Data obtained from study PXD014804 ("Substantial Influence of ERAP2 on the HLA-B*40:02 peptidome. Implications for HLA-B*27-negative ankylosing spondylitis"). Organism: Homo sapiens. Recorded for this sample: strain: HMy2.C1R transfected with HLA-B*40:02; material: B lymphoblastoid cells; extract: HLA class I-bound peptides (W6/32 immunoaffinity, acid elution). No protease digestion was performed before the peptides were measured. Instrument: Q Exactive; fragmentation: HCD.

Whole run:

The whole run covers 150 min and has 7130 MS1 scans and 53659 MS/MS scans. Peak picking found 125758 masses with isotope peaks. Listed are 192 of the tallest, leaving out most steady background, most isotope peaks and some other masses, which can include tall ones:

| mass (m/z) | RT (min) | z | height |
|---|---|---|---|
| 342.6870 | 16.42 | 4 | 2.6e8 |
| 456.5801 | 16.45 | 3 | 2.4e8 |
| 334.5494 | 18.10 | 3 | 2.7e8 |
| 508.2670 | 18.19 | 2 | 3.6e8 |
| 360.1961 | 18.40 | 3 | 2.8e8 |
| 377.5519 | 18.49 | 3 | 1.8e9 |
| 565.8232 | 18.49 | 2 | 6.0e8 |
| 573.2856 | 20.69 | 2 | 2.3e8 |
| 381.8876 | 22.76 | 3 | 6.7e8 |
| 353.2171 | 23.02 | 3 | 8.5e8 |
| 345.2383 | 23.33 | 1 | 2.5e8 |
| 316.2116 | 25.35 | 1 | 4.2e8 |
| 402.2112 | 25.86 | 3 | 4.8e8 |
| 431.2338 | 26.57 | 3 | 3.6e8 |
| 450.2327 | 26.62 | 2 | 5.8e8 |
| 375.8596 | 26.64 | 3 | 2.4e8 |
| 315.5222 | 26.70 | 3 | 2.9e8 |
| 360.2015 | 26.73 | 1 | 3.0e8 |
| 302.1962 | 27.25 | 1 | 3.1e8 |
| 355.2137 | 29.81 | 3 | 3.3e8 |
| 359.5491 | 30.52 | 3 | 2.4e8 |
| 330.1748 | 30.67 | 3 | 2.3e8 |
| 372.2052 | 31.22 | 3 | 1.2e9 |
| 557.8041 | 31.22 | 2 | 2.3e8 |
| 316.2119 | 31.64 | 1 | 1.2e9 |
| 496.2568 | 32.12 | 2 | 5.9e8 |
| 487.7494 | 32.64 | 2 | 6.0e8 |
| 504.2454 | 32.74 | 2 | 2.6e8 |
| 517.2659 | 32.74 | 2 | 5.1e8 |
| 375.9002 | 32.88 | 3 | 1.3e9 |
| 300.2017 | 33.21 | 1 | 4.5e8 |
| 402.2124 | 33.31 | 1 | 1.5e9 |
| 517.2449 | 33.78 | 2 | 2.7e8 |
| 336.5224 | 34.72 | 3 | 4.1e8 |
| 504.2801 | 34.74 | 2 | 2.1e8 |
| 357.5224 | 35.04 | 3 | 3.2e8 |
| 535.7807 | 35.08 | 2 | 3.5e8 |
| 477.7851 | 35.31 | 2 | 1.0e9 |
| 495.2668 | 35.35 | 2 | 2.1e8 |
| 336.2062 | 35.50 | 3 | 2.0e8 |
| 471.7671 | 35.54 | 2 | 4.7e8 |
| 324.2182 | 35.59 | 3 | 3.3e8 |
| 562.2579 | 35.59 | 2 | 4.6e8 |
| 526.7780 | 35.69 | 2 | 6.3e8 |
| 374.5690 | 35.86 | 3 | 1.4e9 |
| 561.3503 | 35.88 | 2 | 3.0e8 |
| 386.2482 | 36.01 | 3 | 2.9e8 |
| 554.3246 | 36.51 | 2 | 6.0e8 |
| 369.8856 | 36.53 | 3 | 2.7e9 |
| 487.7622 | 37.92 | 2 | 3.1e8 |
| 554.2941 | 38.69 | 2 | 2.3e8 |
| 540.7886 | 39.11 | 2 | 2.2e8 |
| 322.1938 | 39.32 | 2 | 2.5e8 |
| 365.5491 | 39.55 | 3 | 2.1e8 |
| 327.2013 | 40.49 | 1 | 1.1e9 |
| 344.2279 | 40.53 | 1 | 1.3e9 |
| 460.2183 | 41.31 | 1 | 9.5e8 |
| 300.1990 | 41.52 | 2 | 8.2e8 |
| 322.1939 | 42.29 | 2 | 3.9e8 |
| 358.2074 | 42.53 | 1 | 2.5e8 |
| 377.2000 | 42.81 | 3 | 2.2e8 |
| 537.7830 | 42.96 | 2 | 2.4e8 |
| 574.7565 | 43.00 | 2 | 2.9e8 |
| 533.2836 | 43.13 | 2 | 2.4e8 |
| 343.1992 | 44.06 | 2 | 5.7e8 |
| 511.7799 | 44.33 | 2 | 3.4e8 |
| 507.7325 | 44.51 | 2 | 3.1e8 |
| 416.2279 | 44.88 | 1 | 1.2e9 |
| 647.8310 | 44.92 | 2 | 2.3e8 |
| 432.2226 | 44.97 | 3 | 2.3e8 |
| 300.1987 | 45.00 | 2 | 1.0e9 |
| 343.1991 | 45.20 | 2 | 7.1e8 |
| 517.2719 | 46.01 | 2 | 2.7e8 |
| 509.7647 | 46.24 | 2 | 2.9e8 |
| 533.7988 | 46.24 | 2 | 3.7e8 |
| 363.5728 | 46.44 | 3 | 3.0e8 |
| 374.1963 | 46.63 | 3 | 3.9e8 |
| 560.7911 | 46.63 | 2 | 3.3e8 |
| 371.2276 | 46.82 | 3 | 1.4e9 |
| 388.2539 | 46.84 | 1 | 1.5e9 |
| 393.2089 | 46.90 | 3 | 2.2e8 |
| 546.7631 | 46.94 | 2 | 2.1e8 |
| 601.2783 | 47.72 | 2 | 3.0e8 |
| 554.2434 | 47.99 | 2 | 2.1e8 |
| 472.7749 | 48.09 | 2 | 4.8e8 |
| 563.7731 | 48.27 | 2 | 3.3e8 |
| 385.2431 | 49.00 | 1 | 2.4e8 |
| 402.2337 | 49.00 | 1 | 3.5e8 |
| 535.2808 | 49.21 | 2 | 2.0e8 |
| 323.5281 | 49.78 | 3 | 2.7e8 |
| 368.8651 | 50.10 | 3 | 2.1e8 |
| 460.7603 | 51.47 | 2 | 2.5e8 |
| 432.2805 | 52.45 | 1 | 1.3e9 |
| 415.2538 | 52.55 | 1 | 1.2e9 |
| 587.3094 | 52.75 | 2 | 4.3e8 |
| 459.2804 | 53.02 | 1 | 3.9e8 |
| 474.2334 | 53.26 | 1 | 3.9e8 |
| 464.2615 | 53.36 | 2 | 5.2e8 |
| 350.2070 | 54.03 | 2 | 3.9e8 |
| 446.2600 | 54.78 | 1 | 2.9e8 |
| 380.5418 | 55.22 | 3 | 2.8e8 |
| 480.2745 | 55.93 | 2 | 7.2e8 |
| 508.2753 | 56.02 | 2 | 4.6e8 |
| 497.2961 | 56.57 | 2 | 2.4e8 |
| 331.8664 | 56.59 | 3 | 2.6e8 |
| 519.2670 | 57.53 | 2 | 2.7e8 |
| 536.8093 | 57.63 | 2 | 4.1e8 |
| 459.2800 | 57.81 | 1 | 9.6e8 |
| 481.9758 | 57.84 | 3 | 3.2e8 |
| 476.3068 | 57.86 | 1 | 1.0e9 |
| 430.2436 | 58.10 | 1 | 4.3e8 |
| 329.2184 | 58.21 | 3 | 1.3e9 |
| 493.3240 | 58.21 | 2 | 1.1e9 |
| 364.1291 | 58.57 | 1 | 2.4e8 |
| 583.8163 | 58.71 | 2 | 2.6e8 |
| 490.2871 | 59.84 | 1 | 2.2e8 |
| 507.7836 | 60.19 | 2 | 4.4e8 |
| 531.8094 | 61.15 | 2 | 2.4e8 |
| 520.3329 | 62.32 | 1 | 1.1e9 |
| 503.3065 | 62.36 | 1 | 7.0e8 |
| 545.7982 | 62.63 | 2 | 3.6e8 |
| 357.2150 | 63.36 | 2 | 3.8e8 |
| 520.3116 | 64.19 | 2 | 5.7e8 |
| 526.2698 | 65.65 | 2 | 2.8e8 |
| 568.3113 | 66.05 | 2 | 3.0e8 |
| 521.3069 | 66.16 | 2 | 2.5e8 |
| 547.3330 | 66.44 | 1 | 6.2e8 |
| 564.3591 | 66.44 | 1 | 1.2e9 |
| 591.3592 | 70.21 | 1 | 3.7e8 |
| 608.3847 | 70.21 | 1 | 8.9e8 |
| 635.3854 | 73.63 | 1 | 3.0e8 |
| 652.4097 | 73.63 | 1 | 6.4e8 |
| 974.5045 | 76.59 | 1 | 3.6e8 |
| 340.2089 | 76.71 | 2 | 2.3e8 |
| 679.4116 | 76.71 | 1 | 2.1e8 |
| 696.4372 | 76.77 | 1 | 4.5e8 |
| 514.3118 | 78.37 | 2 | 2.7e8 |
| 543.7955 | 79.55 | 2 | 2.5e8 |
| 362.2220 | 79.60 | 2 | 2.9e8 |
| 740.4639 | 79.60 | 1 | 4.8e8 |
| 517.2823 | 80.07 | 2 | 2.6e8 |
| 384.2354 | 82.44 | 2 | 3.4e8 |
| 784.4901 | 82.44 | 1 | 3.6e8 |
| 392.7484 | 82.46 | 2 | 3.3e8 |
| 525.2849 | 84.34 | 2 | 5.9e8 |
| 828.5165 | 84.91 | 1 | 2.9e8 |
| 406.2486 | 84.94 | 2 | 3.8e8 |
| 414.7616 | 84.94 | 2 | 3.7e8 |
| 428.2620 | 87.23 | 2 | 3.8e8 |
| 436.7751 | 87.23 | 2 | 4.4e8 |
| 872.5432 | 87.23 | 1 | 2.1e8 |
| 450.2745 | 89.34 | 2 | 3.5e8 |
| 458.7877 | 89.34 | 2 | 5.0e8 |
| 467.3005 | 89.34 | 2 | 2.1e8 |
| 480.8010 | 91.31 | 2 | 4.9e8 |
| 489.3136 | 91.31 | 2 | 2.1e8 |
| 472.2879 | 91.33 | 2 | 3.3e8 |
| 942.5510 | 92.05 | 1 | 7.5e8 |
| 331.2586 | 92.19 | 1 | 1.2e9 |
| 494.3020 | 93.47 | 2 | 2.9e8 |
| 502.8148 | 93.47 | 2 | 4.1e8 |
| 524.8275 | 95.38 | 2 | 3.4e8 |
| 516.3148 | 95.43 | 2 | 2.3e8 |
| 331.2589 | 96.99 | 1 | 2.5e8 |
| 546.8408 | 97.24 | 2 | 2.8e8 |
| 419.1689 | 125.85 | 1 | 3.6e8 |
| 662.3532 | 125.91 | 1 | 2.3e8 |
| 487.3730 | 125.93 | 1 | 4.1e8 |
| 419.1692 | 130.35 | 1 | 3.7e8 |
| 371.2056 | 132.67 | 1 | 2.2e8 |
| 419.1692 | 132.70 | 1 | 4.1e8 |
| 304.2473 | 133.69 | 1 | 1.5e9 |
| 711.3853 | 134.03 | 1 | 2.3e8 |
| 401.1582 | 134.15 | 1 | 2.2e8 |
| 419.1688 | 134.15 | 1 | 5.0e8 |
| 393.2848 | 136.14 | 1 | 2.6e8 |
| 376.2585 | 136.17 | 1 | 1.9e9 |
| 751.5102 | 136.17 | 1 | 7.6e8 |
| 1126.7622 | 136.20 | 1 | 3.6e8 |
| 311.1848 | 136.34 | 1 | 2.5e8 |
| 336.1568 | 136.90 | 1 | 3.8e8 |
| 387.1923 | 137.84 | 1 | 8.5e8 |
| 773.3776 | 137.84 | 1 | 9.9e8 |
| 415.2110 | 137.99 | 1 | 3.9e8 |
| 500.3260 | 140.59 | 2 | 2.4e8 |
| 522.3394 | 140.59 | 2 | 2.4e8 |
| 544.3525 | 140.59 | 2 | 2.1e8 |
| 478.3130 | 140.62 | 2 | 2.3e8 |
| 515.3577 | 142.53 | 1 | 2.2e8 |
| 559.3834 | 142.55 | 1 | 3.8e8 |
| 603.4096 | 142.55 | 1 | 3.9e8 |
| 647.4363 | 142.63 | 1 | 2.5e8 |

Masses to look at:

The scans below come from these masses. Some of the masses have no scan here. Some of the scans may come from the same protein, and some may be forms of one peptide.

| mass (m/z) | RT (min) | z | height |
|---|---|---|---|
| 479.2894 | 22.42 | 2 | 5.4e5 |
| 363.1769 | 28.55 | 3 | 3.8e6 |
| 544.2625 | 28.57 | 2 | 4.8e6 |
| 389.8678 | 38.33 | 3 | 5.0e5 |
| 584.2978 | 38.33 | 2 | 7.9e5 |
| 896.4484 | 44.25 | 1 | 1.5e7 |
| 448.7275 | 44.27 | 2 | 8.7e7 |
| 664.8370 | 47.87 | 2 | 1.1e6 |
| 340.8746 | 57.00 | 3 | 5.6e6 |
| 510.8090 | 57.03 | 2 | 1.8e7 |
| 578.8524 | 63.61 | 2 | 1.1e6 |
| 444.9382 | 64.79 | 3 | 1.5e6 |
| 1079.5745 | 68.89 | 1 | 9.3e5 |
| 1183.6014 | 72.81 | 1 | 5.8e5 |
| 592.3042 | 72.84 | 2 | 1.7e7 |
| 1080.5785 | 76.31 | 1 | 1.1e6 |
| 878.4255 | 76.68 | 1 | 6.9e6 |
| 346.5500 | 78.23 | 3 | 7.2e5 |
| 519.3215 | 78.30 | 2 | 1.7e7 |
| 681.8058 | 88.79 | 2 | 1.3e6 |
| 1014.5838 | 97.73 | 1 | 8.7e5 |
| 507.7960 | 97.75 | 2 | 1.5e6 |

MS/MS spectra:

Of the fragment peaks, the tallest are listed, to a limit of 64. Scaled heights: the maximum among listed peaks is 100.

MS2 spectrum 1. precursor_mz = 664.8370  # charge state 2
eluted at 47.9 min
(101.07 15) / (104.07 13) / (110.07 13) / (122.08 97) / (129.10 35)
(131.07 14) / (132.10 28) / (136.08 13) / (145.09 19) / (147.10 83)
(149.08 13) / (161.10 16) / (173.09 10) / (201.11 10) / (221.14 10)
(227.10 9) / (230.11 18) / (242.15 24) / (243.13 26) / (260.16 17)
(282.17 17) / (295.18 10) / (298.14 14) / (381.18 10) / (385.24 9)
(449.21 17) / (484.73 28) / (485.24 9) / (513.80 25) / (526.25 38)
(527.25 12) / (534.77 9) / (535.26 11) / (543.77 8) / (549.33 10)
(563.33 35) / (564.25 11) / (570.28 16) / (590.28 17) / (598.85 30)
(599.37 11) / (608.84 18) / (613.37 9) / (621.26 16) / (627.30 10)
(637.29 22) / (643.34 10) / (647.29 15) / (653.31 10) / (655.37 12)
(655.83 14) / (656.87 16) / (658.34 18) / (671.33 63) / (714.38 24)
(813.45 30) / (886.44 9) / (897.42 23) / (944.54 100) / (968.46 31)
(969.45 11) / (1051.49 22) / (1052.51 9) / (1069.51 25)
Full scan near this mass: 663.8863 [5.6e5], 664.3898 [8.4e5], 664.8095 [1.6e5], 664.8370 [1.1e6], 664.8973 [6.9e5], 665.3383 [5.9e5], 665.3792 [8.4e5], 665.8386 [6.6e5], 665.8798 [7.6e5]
Hits:
#1 REHFTPEATQL	99%
From: Protein mono-ADP-ribosyltransferase PARP4 (PARP4, Q9UKK3)
Labelled peaks: b5 at 671.33 | b9-H2O++ at 526.25 | b8 at 968.46 | b8++ at 484.73 | y1 at 132.10 | y2-NH3 at 243.13 | b9 at 1069.51 | y2-H2O at 242.15 | b7 at 897.42 | b9-H2O at 1051.49 | y6 at 658.34 | b10-H2O++ at 590.28 | b7++ at 449.21 | y2 at 260.16 | b4 at 570.28 | imm Q at 101.07 | PEA internal at 298.14 | parent-H2O++ at 655.83 | imm H at 110.07 | PEATQ internal at 527.25 | b9++ at 535.26

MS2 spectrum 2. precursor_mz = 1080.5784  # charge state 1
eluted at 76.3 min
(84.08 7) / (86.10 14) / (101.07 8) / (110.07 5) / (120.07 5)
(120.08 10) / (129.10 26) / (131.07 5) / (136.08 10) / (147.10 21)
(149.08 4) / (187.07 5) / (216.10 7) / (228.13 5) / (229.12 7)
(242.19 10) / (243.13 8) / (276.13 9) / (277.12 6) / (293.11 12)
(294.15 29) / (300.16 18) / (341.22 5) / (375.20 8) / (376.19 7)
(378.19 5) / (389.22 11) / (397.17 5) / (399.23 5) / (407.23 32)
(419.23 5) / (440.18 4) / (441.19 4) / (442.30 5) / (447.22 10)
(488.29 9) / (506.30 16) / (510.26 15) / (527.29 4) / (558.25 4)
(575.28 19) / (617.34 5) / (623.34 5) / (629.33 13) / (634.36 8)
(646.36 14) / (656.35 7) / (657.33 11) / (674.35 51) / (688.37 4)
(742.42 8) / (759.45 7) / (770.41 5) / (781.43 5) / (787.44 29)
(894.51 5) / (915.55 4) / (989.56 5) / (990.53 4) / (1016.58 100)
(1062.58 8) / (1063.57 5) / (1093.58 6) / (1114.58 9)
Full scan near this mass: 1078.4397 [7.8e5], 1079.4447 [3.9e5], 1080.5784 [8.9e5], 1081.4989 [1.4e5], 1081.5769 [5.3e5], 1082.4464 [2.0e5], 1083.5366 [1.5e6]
Hits:
#1 GELFQVLKM[+15.9949]	99%
From: Calcineurin subunit B type 1 (PPP3R1, P63098) (or a close relative)
Labelled peaks: parent-CH4SO at 1016.58 | b6 at 674.35 | y3 at 407.23 | b7 at 787.44 | y2 at 294.15 | b5 at 575.28 | b3 at 300.16 | y4 at 506.30 | a6 at 646.36 | imm L/I at 86.10 | b6-NH3 at 657.33 | LFQ internal at 389.22 | imm F at 120.08 | b4 at 447.22 | LK internal at 242.19 | FQ internal at 276.13 | y4-H2O at 488.29 | y5 at 634.36 | imm Q at 101.07 | EL internal at 243.13 | FQV internal at 375.20 | imm K-NH3 at 84.08 | a7 at 759.45 | b6-H2O at 656.35 | y5-NH3 at 617.34 | y7 at 894.51 | b7-NH3 at 770.41 | y6 at 781.43 | b2 at 187.07 | QV internal at 228.13 | QVL internal at 341.22 | a4 at 419.23 | y4-CH4SO at 442.30 | b5-NH3 at 558.25

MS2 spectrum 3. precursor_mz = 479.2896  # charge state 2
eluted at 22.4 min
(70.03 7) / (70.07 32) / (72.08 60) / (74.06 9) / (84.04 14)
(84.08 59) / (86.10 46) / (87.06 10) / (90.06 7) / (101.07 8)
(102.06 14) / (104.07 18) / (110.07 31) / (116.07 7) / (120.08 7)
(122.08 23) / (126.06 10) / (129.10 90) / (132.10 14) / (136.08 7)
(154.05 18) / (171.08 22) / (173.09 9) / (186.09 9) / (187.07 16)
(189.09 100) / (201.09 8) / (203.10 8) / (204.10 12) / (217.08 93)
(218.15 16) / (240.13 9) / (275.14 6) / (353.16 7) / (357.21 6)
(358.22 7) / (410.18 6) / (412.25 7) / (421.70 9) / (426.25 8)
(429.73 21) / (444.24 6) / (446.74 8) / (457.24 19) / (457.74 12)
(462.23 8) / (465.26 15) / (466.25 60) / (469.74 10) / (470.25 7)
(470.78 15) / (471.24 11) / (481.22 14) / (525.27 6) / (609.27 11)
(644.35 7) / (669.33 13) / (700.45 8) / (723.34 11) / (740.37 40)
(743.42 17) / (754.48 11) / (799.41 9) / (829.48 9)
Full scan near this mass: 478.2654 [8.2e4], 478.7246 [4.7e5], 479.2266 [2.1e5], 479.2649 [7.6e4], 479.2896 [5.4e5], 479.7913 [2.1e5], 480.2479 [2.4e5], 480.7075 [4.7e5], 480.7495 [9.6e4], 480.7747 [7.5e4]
Hits:
#1 KEVKVVANA	90%
From: Regulation of nuclear pre-mRNA domain-containing protein 2 (RPRD2, Q5VT52)
Labelled peaks: imm V at 72.08 | imm K-NH3 at 84.08 | y2-NH3 at 187.07 | parent-NH3++ at 470.78 | imm E-H2O at 84.04 | imm E at 102.06 | y2 at 204.10 | b7 at 754.48 | imm N at 87.06 | y8 at 829.48 | y2-H2O at 186.09 | b2-H2O at 240.13 | b8-NH3++ at 426.25 | y1 at 90.06 | y3 at 275.14 | b3 at 357.21

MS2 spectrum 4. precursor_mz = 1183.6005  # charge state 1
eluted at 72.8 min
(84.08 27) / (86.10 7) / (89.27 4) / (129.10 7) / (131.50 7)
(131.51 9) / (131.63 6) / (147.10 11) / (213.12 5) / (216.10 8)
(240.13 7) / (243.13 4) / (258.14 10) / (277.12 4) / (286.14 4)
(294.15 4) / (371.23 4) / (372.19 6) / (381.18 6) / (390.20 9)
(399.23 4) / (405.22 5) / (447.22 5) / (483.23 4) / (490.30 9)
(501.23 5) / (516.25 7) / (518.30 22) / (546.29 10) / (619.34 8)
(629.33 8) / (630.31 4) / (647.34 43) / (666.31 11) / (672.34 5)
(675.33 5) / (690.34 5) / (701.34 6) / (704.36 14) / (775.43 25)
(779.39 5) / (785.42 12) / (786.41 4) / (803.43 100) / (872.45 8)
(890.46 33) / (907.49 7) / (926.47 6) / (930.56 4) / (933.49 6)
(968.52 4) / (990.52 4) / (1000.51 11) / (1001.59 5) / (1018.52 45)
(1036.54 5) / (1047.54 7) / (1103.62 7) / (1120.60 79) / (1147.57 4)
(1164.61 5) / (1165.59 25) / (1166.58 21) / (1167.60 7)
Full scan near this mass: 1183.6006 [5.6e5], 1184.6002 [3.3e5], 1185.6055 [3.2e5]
Hits:
#1 KEFIEGVSQF	99%
From: Calcineurin subunit B type 1 (PPP3R1, P63098)
Labelled peaks: b7 at 803.43 | b9 at 1018.52 | b5 at 647.34 | b8 at 890.46 | imm K-NH3 at 84.08 | a7 at 775.43 | parent-H2O at 1165.59 | b4 at 518.30 | parent-NH3 at 1166.58 | b6 at 704.36 | b7-H2O at 785.42 | b9-H2O at 1000.51 | y6 at 666.31 | b2 at 258.14 | EFI internal at 390.20 | a4 at 490.30 | b8-H2O at 872.45 | a5 at 619.34 | b5-H2O at 629.33 | SQ internal at 216.10 | imm L/I at 86.10 | y3 at 381.18 | y8 at 926.47 | GVSQ internal at 372.19 | b3 at 405.22 | y7 at 779.39 | FIEG internal at 447.22 | b7-NH3 at 786.41 | b5-NH3 at 630.31 | IE internal at 243.13 | EGV internal at 286.14 | EF internal at 277.12 | IEGV internal at 399.23 | a9 at 990.52 | y2 at 294.15

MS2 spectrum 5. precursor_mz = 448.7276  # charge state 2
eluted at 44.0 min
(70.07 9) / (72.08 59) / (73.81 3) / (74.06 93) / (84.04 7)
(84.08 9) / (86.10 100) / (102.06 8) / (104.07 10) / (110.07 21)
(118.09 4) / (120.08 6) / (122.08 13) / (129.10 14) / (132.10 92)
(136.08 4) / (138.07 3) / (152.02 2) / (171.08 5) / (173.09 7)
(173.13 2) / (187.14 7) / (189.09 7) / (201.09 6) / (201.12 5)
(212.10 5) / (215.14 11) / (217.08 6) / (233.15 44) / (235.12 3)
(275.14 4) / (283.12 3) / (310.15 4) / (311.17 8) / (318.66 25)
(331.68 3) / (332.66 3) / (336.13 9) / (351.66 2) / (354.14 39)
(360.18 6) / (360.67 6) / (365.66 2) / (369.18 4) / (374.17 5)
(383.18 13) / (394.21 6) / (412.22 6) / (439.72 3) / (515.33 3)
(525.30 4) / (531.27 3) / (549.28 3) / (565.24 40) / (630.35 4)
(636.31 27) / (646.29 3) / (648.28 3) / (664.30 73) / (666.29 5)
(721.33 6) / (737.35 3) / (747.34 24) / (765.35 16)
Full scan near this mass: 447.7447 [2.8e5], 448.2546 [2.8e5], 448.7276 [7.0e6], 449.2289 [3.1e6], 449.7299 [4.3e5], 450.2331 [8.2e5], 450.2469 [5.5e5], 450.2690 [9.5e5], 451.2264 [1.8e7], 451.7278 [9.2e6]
Hits:
#1 SEHPNVTL	99%
From: DNA dC->dU-editing enzyme APOBEC-3B (APOBEC3B, Q9UH17)
Labelled peaks: imm L/I at 86.10 | imm T at 74.06 | y1 at 132.10 | b6 at 664.30 | imm V at 72.08 | y2 at 233.15 | b5 at 565.24 | b3 at 354.14 | a6 at 636.31 | b7-H2O at 747.34 | imm H at 110.07 | b7 at 765.35 | b7++ at 383.18 | y2-H2O at 215.14 | imm P at 70.07 | b3-H2O at 336.13 | imm E at 102.06 | PNV internal at 311.17 | imm E-H2O at 84.04 | a2 at 189.09 | b2 at 217.08 | PNVT internal at 412.22 | PN internal at 212.10 | b7-H2O++ at 374.17 | VT internal at 201.12 | y5-H2O at 525.30 | b5++ at 283.12 | a7 at 737.35 | parent-H2O++ at 439.72 | HP internal at 235.12 | b6-H2O at 646.29 | y6-H2O++ at 331.68 | b6++ at 332.66 | VT-CO internal at 173.13

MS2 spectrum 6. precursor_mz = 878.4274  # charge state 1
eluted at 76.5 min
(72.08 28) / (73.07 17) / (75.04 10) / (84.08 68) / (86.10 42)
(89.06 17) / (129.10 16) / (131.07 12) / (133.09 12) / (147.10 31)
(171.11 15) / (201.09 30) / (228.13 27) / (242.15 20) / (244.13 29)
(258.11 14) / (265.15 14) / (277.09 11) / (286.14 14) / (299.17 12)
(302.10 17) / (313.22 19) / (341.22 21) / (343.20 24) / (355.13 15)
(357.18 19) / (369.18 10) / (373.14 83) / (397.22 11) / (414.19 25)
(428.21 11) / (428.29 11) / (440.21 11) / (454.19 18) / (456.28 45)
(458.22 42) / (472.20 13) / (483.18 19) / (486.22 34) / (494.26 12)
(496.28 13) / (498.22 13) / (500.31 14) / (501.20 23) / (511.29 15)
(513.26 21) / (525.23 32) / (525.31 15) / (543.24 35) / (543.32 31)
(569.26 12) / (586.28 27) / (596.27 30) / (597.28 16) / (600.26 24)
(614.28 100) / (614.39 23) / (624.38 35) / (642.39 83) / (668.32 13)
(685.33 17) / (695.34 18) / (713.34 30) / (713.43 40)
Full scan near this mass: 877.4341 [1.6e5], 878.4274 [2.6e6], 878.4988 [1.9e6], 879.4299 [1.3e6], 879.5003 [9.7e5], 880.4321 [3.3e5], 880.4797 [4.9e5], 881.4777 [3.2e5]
Hits:
#1 AEGDIGAVF	99%
From: Trifunctional enzyme subunit alpha, mitochondrial (HADHA, P40939)
Labelled peaks: b7 at 614.28 | b4 at 373.14 | imm L/I at 86.10 | a5 at 458.22 | b6 at 543.24 | b5 at 486.22 | b6-H2O at 525.23 | b8 at 713.34 | b7-H2O at 596.27 | b2 at 201.09 | imm V at 72.08 | a7 at 586.28 | GAV internal at 228.13 | IGAV internal at 341.22 | IGA internal at 242.15 | DIGA internal at 357.18 | b8-H2O at 695.34 | EGD internal at 302.10 | b4-H2O at 355.13 | y2 at 265.15 | GDI internal at 286.14 | b3 at 258.11

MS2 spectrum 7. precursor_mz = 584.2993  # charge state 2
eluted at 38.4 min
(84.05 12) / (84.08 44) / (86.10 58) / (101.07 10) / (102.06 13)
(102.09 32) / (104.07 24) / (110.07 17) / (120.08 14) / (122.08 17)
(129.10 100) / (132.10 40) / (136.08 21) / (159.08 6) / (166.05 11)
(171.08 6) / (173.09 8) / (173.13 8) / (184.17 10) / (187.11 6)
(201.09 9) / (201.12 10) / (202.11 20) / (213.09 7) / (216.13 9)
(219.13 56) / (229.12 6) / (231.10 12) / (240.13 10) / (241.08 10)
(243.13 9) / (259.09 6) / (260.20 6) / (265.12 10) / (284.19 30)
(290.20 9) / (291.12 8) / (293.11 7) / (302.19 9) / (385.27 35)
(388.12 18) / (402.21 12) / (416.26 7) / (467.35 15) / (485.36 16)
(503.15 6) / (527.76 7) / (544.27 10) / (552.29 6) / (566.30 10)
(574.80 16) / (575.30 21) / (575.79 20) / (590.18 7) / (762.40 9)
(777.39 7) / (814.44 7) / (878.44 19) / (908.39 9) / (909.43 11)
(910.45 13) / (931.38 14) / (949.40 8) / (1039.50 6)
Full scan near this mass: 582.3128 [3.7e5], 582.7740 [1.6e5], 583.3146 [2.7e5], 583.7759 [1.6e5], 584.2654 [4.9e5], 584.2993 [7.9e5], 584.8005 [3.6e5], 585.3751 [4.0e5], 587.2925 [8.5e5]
Hits:
#1 KEFEEASSKL	90%
From: Regulation of nuclear pre-mRNA domain-containing protein 2 (RPRD2, Q5VT52)
Labelled peaks: imm L/I at 86.10 | imm K-NH3 at 84.08 | y1 at 132.10 | imm F at 120.08 | y8 at 910.45 | imm E at 102.06 | imm E-H2O at 84.05 | b2-H2O at 240.13 | b8 at 908.39 | y2 at 260.20 | y9 at 1039.50

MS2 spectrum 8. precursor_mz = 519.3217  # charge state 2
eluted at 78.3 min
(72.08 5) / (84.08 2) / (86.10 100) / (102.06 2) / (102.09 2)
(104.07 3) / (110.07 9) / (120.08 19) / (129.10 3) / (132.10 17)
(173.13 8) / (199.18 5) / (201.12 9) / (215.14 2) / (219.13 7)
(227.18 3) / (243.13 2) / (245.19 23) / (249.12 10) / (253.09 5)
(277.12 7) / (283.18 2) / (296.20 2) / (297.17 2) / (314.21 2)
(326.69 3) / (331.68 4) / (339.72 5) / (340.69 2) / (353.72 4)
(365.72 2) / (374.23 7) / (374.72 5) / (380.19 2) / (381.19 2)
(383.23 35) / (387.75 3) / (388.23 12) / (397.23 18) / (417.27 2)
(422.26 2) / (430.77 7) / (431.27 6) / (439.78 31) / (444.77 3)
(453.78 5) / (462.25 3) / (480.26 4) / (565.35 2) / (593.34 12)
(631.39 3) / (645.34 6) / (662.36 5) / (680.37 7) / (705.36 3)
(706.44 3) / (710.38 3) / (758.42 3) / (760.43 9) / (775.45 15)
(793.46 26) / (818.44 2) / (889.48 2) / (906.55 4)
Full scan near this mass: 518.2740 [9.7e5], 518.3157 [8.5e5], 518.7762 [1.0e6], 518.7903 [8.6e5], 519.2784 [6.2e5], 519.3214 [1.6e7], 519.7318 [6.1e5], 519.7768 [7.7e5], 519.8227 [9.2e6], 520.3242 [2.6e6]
Hits:
#1 HDKVLSILL	99%
From: Nuclear factor NF-kappa-B p105 subunit (NFKB1, P19838)
Labelled peaks: imm L/I at 86.10 | b7 at 793.46 | y2 at 245.19 | b7++ at 397.23 | y1 at 132.10 | b7-H2O at 775.45 | b7-H2O++ at 388.23 | b5 at 593.34 | imm H at 110.07 | LS internal at 201.12 | LS-CO internal at 173.13 | b6 at 680.37 | b6-H2O at 662.36 | b2 at 253.09 | b8++ at 453.78 | imm V at 72.08 | b8 at 906.55 | b4 at 480.26 | b6-H2O++ at 331.68 | b8-H2O++ at 444.77 | y2-H2O at 227.18 | b4-H2O at 462.25 | LSI-H2O internal at 296.20 | b5++ at 297.17 | b3 at 381.19 | b6++ at 340.69 | a5 at 565.35 | LSI internal at 314.21 | imm K-NH3 at 84.08

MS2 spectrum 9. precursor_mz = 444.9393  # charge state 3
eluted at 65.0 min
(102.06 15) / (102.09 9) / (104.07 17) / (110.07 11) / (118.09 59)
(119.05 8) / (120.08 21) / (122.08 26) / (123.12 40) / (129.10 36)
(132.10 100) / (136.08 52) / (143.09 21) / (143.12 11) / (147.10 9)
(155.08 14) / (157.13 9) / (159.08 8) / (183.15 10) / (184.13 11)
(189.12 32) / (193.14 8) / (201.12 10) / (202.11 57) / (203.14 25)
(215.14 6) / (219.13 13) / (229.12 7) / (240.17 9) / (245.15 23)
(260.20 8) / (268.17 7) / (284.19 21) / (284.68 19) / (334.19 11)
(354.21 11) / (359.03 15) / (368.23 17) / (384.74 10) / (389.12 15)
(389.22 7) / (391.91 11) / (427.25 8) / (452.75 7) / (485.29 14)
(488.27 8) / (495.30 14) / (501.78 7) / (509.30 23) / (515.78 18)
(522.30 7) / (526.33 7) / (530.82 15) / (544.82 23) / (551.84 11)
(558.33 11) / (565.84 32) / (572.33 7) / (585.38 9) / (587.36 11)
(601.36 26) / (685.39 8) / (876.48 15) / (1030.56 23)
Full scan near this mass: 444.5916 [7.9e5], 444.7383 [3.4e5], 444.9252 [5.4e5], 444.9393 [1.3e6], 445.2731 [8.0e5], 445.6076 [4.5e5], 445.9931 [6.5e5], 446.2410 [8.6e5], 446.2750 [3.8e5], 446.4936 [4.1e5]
Hits:
#1 REKQSKFILAL	90%
From: Aurora kinase A (AURKA, O14965)
Labelled peaks: y1 at 132.10 | b9++ at 565.84 | b10++ at 601.36 | y2 at 203.14 | b8++ at 509.30 | imm F at 120.08 | imm E at 102.06 | b7++ at 452.75

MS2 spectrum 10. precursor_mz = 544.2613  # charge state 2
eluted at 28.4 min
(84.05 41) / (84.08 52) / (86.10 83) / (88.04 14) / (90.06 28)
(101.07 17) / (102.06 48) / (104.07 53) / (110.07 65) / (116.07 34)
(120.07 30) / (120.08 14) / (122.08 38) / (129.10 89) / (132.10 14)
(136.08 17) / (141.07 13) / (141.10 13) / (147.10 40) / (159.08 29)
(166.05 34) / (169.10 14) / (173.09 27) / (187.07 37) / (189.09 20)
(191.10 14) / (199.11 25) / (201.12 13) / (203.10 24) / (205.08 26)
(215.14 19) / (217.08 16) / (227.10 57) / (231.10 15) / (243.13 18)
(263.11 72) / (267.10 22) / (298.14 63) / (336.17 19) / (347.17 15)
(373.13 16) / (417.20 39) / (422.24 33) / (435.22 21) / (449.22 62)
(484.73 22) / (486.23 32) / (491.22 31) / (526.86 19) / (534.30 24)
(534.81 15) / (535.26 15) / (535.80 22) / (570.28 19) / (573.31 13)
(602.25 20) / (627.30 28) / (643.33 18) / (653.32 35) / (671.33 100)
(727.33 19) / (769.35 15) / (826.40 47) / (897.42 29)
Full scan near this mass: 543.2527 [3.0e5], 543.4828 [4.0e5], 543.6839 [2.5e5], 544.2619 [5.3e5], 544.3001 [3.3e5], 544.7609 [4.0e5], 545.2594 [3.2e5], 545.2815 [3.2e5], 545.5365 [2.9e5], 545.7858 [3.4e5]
Relative to scan 1, this peptide measures about 241.15 Da lighter. Shared peaks include that scan's b4, b5, b7, b7++ and b8++.
Hits:
#1 REHFTPEAT	98%
From: Protein mono-ADP-ribosyltransferase PARP4 (PARP4, Q9UKK3)
Labelled peaks: b5 at 671.33 | imm H at 110.07 | PEA internal at 298.14 | b7++ at 449.22 | y1-H2O at 102.06 | imm E-H2O at 84.05 | y4 at 417.20 | b5-H2O at 653.32 | y1 at 120.07 | b7 at 897.42 | y2-H2O at 173.09 | b8++ at 484.73 | b4 at 570.28 | b5++ at 336.17 | a5 at 643.33 | parent-H2O++ at 535.26 | y2 at 191.10 | imm F at 120.08

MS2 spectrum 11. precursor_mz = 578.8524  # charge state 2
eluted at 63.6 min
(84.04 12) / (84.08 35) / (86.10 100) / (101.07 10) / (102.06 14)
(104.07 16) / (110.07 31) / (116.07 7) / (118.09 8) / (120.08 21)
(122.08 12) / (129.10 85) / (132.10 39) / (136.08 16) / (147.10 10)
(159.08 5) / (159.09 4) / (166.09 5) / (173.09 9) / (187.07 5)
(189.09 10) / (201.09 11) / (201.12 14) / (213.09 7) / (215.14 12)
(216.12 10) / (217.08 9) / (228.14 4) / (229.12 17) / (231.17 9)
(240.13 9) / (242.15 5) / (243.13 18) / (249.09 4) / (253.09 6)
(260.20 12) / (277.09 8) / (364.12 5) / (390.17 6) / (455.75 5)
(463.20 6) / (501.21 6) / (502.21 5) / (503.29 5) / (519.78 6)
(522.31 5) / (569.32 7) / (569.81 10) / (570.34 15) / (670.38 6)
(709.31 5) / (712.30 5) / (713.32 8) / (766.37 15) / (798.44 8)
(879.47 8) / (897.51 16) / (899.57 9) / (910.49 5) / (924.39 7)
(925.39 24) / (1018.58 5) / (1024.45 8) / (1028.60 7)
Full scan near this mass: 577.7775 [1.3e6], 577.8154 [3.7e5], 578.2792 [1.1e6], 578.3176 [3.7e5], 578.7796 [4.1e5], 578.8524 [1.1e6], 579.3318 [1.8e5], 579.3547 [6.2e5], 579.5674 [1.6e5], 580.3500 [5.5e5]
Hits:
#1 KELEGLQVKI	99%
From: Alpha-taxilin (TXLNA, P40222)
Labelled peaks: imm L/I at 86.10 | y1 at 132.10 | imm K-NH3 at 84.08 | b8 at 897.51 | parent-NH3++ at 570.34 | imm E at 102.06 | imm E-H2O at 84.04 | y2 at 260.20 | imm Q at 101.07 | y8 at 899.57 | b2-H2O at 240.13 | b7 at 798.44 | y9 at 1028.60 | b6 at 670.38

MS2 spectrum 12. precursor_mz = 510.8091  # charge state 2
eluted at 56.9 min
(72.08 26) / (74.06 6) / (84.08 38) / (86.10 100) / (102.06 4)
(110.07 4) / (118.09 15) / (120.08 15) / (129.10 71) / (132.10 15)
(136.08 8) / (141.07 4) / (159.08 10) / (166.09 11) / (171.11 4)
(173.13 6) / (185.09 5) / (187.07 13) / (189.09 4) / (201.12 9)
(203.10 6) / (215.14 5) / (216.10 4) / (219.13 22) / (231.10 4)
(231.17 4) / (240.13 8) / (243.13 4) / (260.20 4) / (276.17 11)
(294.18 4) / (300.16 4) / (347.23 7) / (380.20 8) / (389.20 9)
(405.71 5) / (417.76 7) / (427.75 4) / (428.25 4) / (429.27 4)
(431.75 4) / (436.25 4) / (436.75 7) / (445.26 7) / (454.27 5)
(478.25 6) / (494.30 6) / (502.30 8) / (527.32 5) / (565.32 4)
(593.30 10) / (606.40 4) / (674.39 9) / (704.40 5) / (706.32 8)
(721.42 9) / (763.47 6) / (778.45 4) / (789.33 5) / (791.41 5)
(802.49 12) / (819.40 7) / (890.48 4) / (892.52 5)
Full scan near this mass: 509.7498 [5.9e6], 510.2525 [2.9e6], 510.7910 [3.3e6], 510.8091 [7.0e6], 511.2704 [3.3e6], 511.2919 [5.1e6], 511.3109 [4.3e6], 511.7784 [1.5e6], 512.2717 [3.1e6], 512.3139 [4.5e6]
Hits:
#1 KEGIVFKSL	99%
From: Protein mono-ADP-ribosyltransferase PARP4 (PARP4, Q9UKK3)
Labelled peaks: imm L/I at 86.10 | imm K-NH3 at 84.08 | imm V at 72.08 | y2 at 219.13 | imm F at 120.08 | y1 at 132.10 | EG internal at 187.07 | b7 at 802.49 | FK internal at 276.17 | EG-CO internal at 159.08 | b6 at 674.39 | y2-H2O at 201.12 | parent-NH3++ at 502.30 | b2-H2O at 240.13 | b8++ at 445.26 | y3 at 347.23 | b8-NH3++ at 436.75 | y7 at 763.47 | y4 at 494.30 | b5 at 527.32 | y8 at 892.52 | b4 at 428.25 | EGI internal at 300.16 | imm E at 102.06 | GI internal at 171.11 | b8-H2O++ at 436.25

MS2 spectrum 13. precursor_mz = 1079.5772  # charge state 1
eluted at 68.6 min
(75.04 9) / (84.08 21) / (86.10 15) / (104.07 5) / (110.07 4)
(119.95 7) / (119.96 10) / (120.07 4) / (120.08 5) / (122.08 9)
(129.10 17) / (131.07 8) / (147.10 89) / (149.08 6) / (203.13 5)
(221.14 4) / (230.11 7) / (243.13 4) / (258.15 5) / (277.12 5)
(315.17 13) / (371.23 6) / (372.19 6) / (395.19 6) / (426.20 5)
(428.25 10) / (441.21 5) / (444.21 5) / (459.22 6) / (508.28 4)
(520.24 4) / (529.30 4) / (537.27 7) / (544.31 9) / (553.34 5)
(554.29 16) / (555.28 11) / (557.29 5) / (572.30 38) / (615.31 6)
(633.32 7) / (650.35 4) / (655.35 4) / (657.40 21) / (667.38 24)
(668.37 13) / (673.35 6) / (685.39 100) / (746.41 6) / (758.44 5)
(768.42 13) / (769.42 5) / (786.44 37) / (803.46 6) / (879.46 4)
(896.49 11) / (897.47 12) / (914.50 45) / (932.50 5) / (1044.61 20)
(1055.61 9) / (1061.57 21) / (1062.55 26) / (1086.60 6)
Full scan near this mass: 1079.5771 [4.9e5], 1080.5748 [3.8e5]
Hits:
#1 KENSLITQF	99%
From: Protein mono-ADP-ribosyltransferase PARP4 (PARP4, Q9UKK3)
Labelled peaks: b6 at 685.39 | b8 at 914.50 | b5 at 572.30 | b7 at 786.44 | parent-NH3 at 1062.55 | b6-H2O at 667.38 | imm K-NH3 at 84.08 | parent-H2O at 1061.57 | a6 at 657.40 | b5-H2O at 554.29 | imm L/I at 86.10 | b6-NH3 at 668.37 | b7-H2O at 768.42 | NSL internal at 315.17 | b8-NH3 at 897.47 | b8-H2O at 896.49 | b5-NH3 at 555.28 | NSLI internal at 428.25 | a5 at 544.31 | TQ internal at 230.11 | b3 at 372.19 | y3 at 395.19 | b4 at 459.22 | b2 at 258.15 | b4-H2O at 441.21 | imm F at 120.08 | b7-NH3 at 769.42 | ENSL internal at 444.21 | a7 at 758.44 | y4 at 508.28

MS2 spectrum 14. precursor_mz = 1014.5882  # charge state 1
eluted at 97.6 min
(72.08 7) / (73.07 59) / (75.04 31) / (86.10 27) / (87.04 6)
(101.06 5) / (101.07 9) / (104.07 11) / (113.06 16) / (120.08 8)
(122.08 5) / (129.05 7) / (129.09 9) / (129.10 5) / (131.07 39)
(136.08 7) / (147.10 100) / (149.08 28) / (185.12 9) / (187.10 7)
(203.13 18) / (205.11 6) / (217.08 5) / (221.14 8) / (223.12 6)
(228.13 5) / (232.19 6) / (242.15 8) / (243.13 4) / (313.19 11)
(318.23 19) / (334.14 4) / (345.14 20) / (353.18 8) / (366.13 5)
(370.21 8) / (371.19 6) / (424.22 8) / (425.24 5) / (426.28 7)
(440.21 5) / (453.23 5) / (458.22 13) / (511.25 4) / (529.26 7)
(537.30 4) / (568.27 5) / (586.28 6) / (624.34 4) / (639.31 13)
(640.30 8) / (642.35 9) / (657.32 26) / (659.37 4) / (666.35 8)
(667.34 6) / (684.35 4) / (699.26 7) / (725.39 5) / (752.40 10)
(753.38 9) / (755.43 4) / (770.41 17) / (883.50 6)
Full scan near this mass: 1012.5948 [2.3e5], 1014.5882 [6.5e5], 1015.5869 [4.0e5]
Hits:
#1 SEQLQALLL	99%
From: Protein mono-ADP-ribosyltransferase PARP4 (PARP4, Q9UKK3)
Labelled peaks: imm L/I at 86.10 | b6 at 657.32 | b3 at 345.14 | b7 at 770.41 | b4 at 458.22 | b6-H2O at 639.31 | LQA internal at 313.19 | b7-H2O at 752.40 | imm Q at 101.07 | b7-NH3 at 753.38 | b6-NH3 at 640.30 | EQL-H2O internal at 353.18 | QLQ internal at 370.21 | b5 at 586.28 | EQL internal at 371.19 | b5-H2O at 568.27 | b4-H2O at 440.21 | b2 at 217.08

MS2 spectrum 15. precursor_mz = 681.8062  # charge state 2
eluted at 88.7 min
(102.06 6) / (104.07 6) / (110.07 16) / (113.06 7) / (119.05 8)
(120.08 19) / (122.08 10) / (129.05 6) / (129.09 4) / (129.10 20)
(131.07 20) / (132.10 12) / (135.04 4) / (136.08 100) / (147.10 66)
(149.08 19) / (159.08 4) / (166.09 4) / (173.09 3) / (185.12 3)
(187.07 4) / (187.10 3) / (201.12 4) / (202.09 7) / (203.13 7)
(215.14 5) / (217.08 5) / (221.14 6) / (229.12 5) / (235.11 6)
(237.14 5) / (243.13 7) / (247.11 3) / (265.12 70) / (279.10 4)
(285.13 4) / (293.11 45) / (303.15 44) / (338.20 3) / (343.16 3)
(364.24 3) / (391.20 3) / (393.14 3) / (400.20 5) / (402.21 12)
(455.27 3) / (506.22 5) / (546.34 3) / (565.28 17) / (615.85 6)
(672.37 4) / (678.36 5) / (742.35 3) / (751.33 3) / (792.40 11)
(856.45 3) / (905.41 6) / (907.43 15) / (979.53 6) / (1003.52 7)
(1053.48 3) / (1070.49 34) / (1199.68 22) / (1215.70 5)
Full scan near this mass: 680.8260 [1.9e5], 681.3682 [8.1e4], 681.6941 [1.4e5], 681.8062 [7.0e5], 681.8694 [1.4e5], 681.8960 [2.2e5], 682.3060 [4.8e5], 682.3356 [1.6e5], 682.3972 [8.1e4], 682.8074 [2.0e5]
Hits:
#1 YEYDNLYVHF	99%
From: Tectonic-like complex member MKS1 (MKS1, Q9NXB0)
Labelled peaks: imm Y at 136.08 | a2 at 265.12 | b2 at 293.11 | y2 at 303.15 | y8 at 1070.49 | imm F at 120.08 | y4 at 565.28 | imm H at 110.07 | y7 at 907.43 | y3 at 402.21 | y6 at 792.40 | imm E at 102.06 | y5 at 678.36 | VH internal at 237.14 | YVH internal at 400.20 | YDNL internal at 506.22 | y1 at 166.09 | y2-H2O at 285.13 | YD internal at 279.10 | YDN internal at 393.14 | y8-NH3 at 1053.48 | NLY internal at 391.20 | DNL internal at 343.16

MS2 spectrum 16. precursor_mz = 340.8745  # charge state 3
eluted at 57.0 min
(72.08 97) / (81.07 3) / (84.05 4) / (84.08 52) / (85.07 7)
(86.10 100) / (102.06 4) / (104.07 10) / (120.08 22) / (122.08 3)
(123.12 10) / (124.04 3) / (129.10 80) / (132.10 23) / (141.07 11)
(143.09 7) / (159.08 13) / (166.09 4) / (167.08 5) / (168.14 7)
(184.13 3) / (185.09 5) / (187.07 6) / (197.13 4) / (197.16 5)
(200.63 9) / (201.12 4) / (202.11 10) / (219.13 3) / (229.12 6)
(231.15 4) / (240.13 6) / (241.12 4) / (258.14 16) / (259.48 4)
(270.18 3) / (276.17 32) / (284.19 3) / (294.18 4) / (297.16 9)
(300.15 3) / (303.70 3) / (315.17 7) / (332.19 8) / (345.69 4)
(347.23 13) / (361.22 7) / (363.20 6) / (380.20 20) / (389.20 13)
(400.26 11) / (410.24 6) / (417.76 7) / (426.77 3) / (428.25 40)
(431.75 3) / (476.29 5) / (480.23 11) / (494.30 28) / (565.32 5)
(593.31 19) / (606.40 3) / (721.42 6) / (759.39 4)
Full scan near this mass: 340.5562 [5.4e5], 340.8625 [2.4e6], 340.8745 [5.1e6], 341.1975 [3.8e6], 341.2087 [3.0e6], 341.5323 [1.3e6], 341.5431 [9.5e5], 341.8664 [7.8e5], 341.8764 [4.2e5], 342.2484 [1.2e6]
Same neutral mass as scan 12, at another charge and at about the same time. Recurring here: scan 12's b4, y1, y2, y3 and y4.
Hits:
#1 KEGIVFKSL	99%
From: Protein mono-ADP-ribosyltransferase PARP4 (PARP4, Q9UKK3)
Labelled peaks: imm L/I at 86.10 | imm V at 72.08 | imm K-NH3 at 84.08 | b4 at 428.25 | FK internal at 276.17 | y4 at 494.30 | y1 at 132.10 | imm F at 120.08 | b2 at 258.14 | y3 at 347.23 | EG-CO internal at 159.08 | a4 at 400.26 | b3 at 315.17 | FKS internal at 363.20 | b4-H2O at 410.24 | b2-H2O at 240.13 | EG internal at 187.07 | y4-H2O at 476.29 | y2-H2O at 201.12 | imm E at 102.06 | b2-NH3 at 241.12 | imm E-H2O at 84.05 | GIV internal at 270.18 | EGI internal at 300.15 | y2 at 219.13

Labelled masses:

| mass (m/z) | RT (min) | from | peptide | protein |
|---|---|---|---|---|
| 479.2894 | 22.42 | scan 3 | KEVKVVANA | RPRD2 |
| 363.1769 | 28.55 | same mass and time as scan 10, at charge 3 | REHFTPEAT | PARP4 |
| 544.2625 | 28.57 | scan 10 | REHFTPEAT | PARP4 |
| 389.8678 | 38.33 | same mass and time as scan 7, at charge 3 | KEFEEASSKL | RPRD2 |
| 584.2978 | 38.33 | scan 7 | KEFEEASSKL | RPRD2 |
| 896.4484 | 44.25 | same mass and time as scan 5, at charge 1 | SEHPNVTL | APOBEC3B |
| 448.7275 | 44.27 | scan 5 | SEHPNVTL | APOBEC3B |
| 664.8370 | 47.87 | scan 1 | REHFTPEATQL | PARP4 |
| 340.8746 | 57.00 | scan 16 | KEGIVFKSL | PARP4 |
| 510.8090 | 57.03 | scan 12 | KEGIVFKSL | PARP4 |
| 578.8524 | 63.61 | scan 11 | KELEGLQVKI | TXLNA |
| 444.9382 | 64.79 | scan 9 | REKQSKFILAL | AURKA |
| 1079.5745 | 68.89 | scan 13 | KENSLITQF | PARP4 |
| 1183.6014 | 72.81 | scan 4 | KEFIEGVSQF | PPP3R1 |
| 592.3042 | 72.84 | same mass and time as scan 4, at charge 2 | KEFIEGVSQF | PPP3R1 |
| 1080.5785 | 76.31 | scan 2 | GELFQVLKM[+15.9949] | PPP3R1 (or a close relative) |
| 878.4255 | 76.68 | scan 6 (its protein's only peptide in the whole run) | AEGDIGAVF | HADHA (rests on one peptide) |
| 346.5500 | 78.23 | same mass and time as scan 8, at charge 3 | HDKVLSILL | NFKB1 |
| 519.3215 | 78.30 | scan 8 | HDKVLSILL | NFKB1 |
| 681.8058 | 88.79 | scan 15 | YEYDNLYVHF | MKS1 |
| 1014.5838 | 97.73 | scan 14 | SEQLQALLL | PARP4 |
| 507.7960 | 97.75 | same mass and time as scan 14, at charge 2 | SEQLQALLL | PARP4 |

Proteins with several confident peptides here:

- Scans 1, 10, 12, 13, 14 and 16: 5 peptides of Protein mono-ADP-ribosyltransferase PARP4 (PARP4, Q9UKK3). These scans cover residues 230-240, 242-250, 1164-1172 and 1642-1650 of its 1724 residues.
- Scans 2 and 4: 2 peptides of Calcineurin subunit B type 1 (PPP3R1, P63098). These scans cover residues 73-82 and 110-118 of its 170 residues. 1 of the peptides could also come from a close relative.
- Scans 3 and 7: 2 peptides of Regulation of nuclear pre-mRNA domain-containing protein 2 (RPRD2, Q5VT52). These scans cover residues 241-250 and 283-291 of its 1461 residues.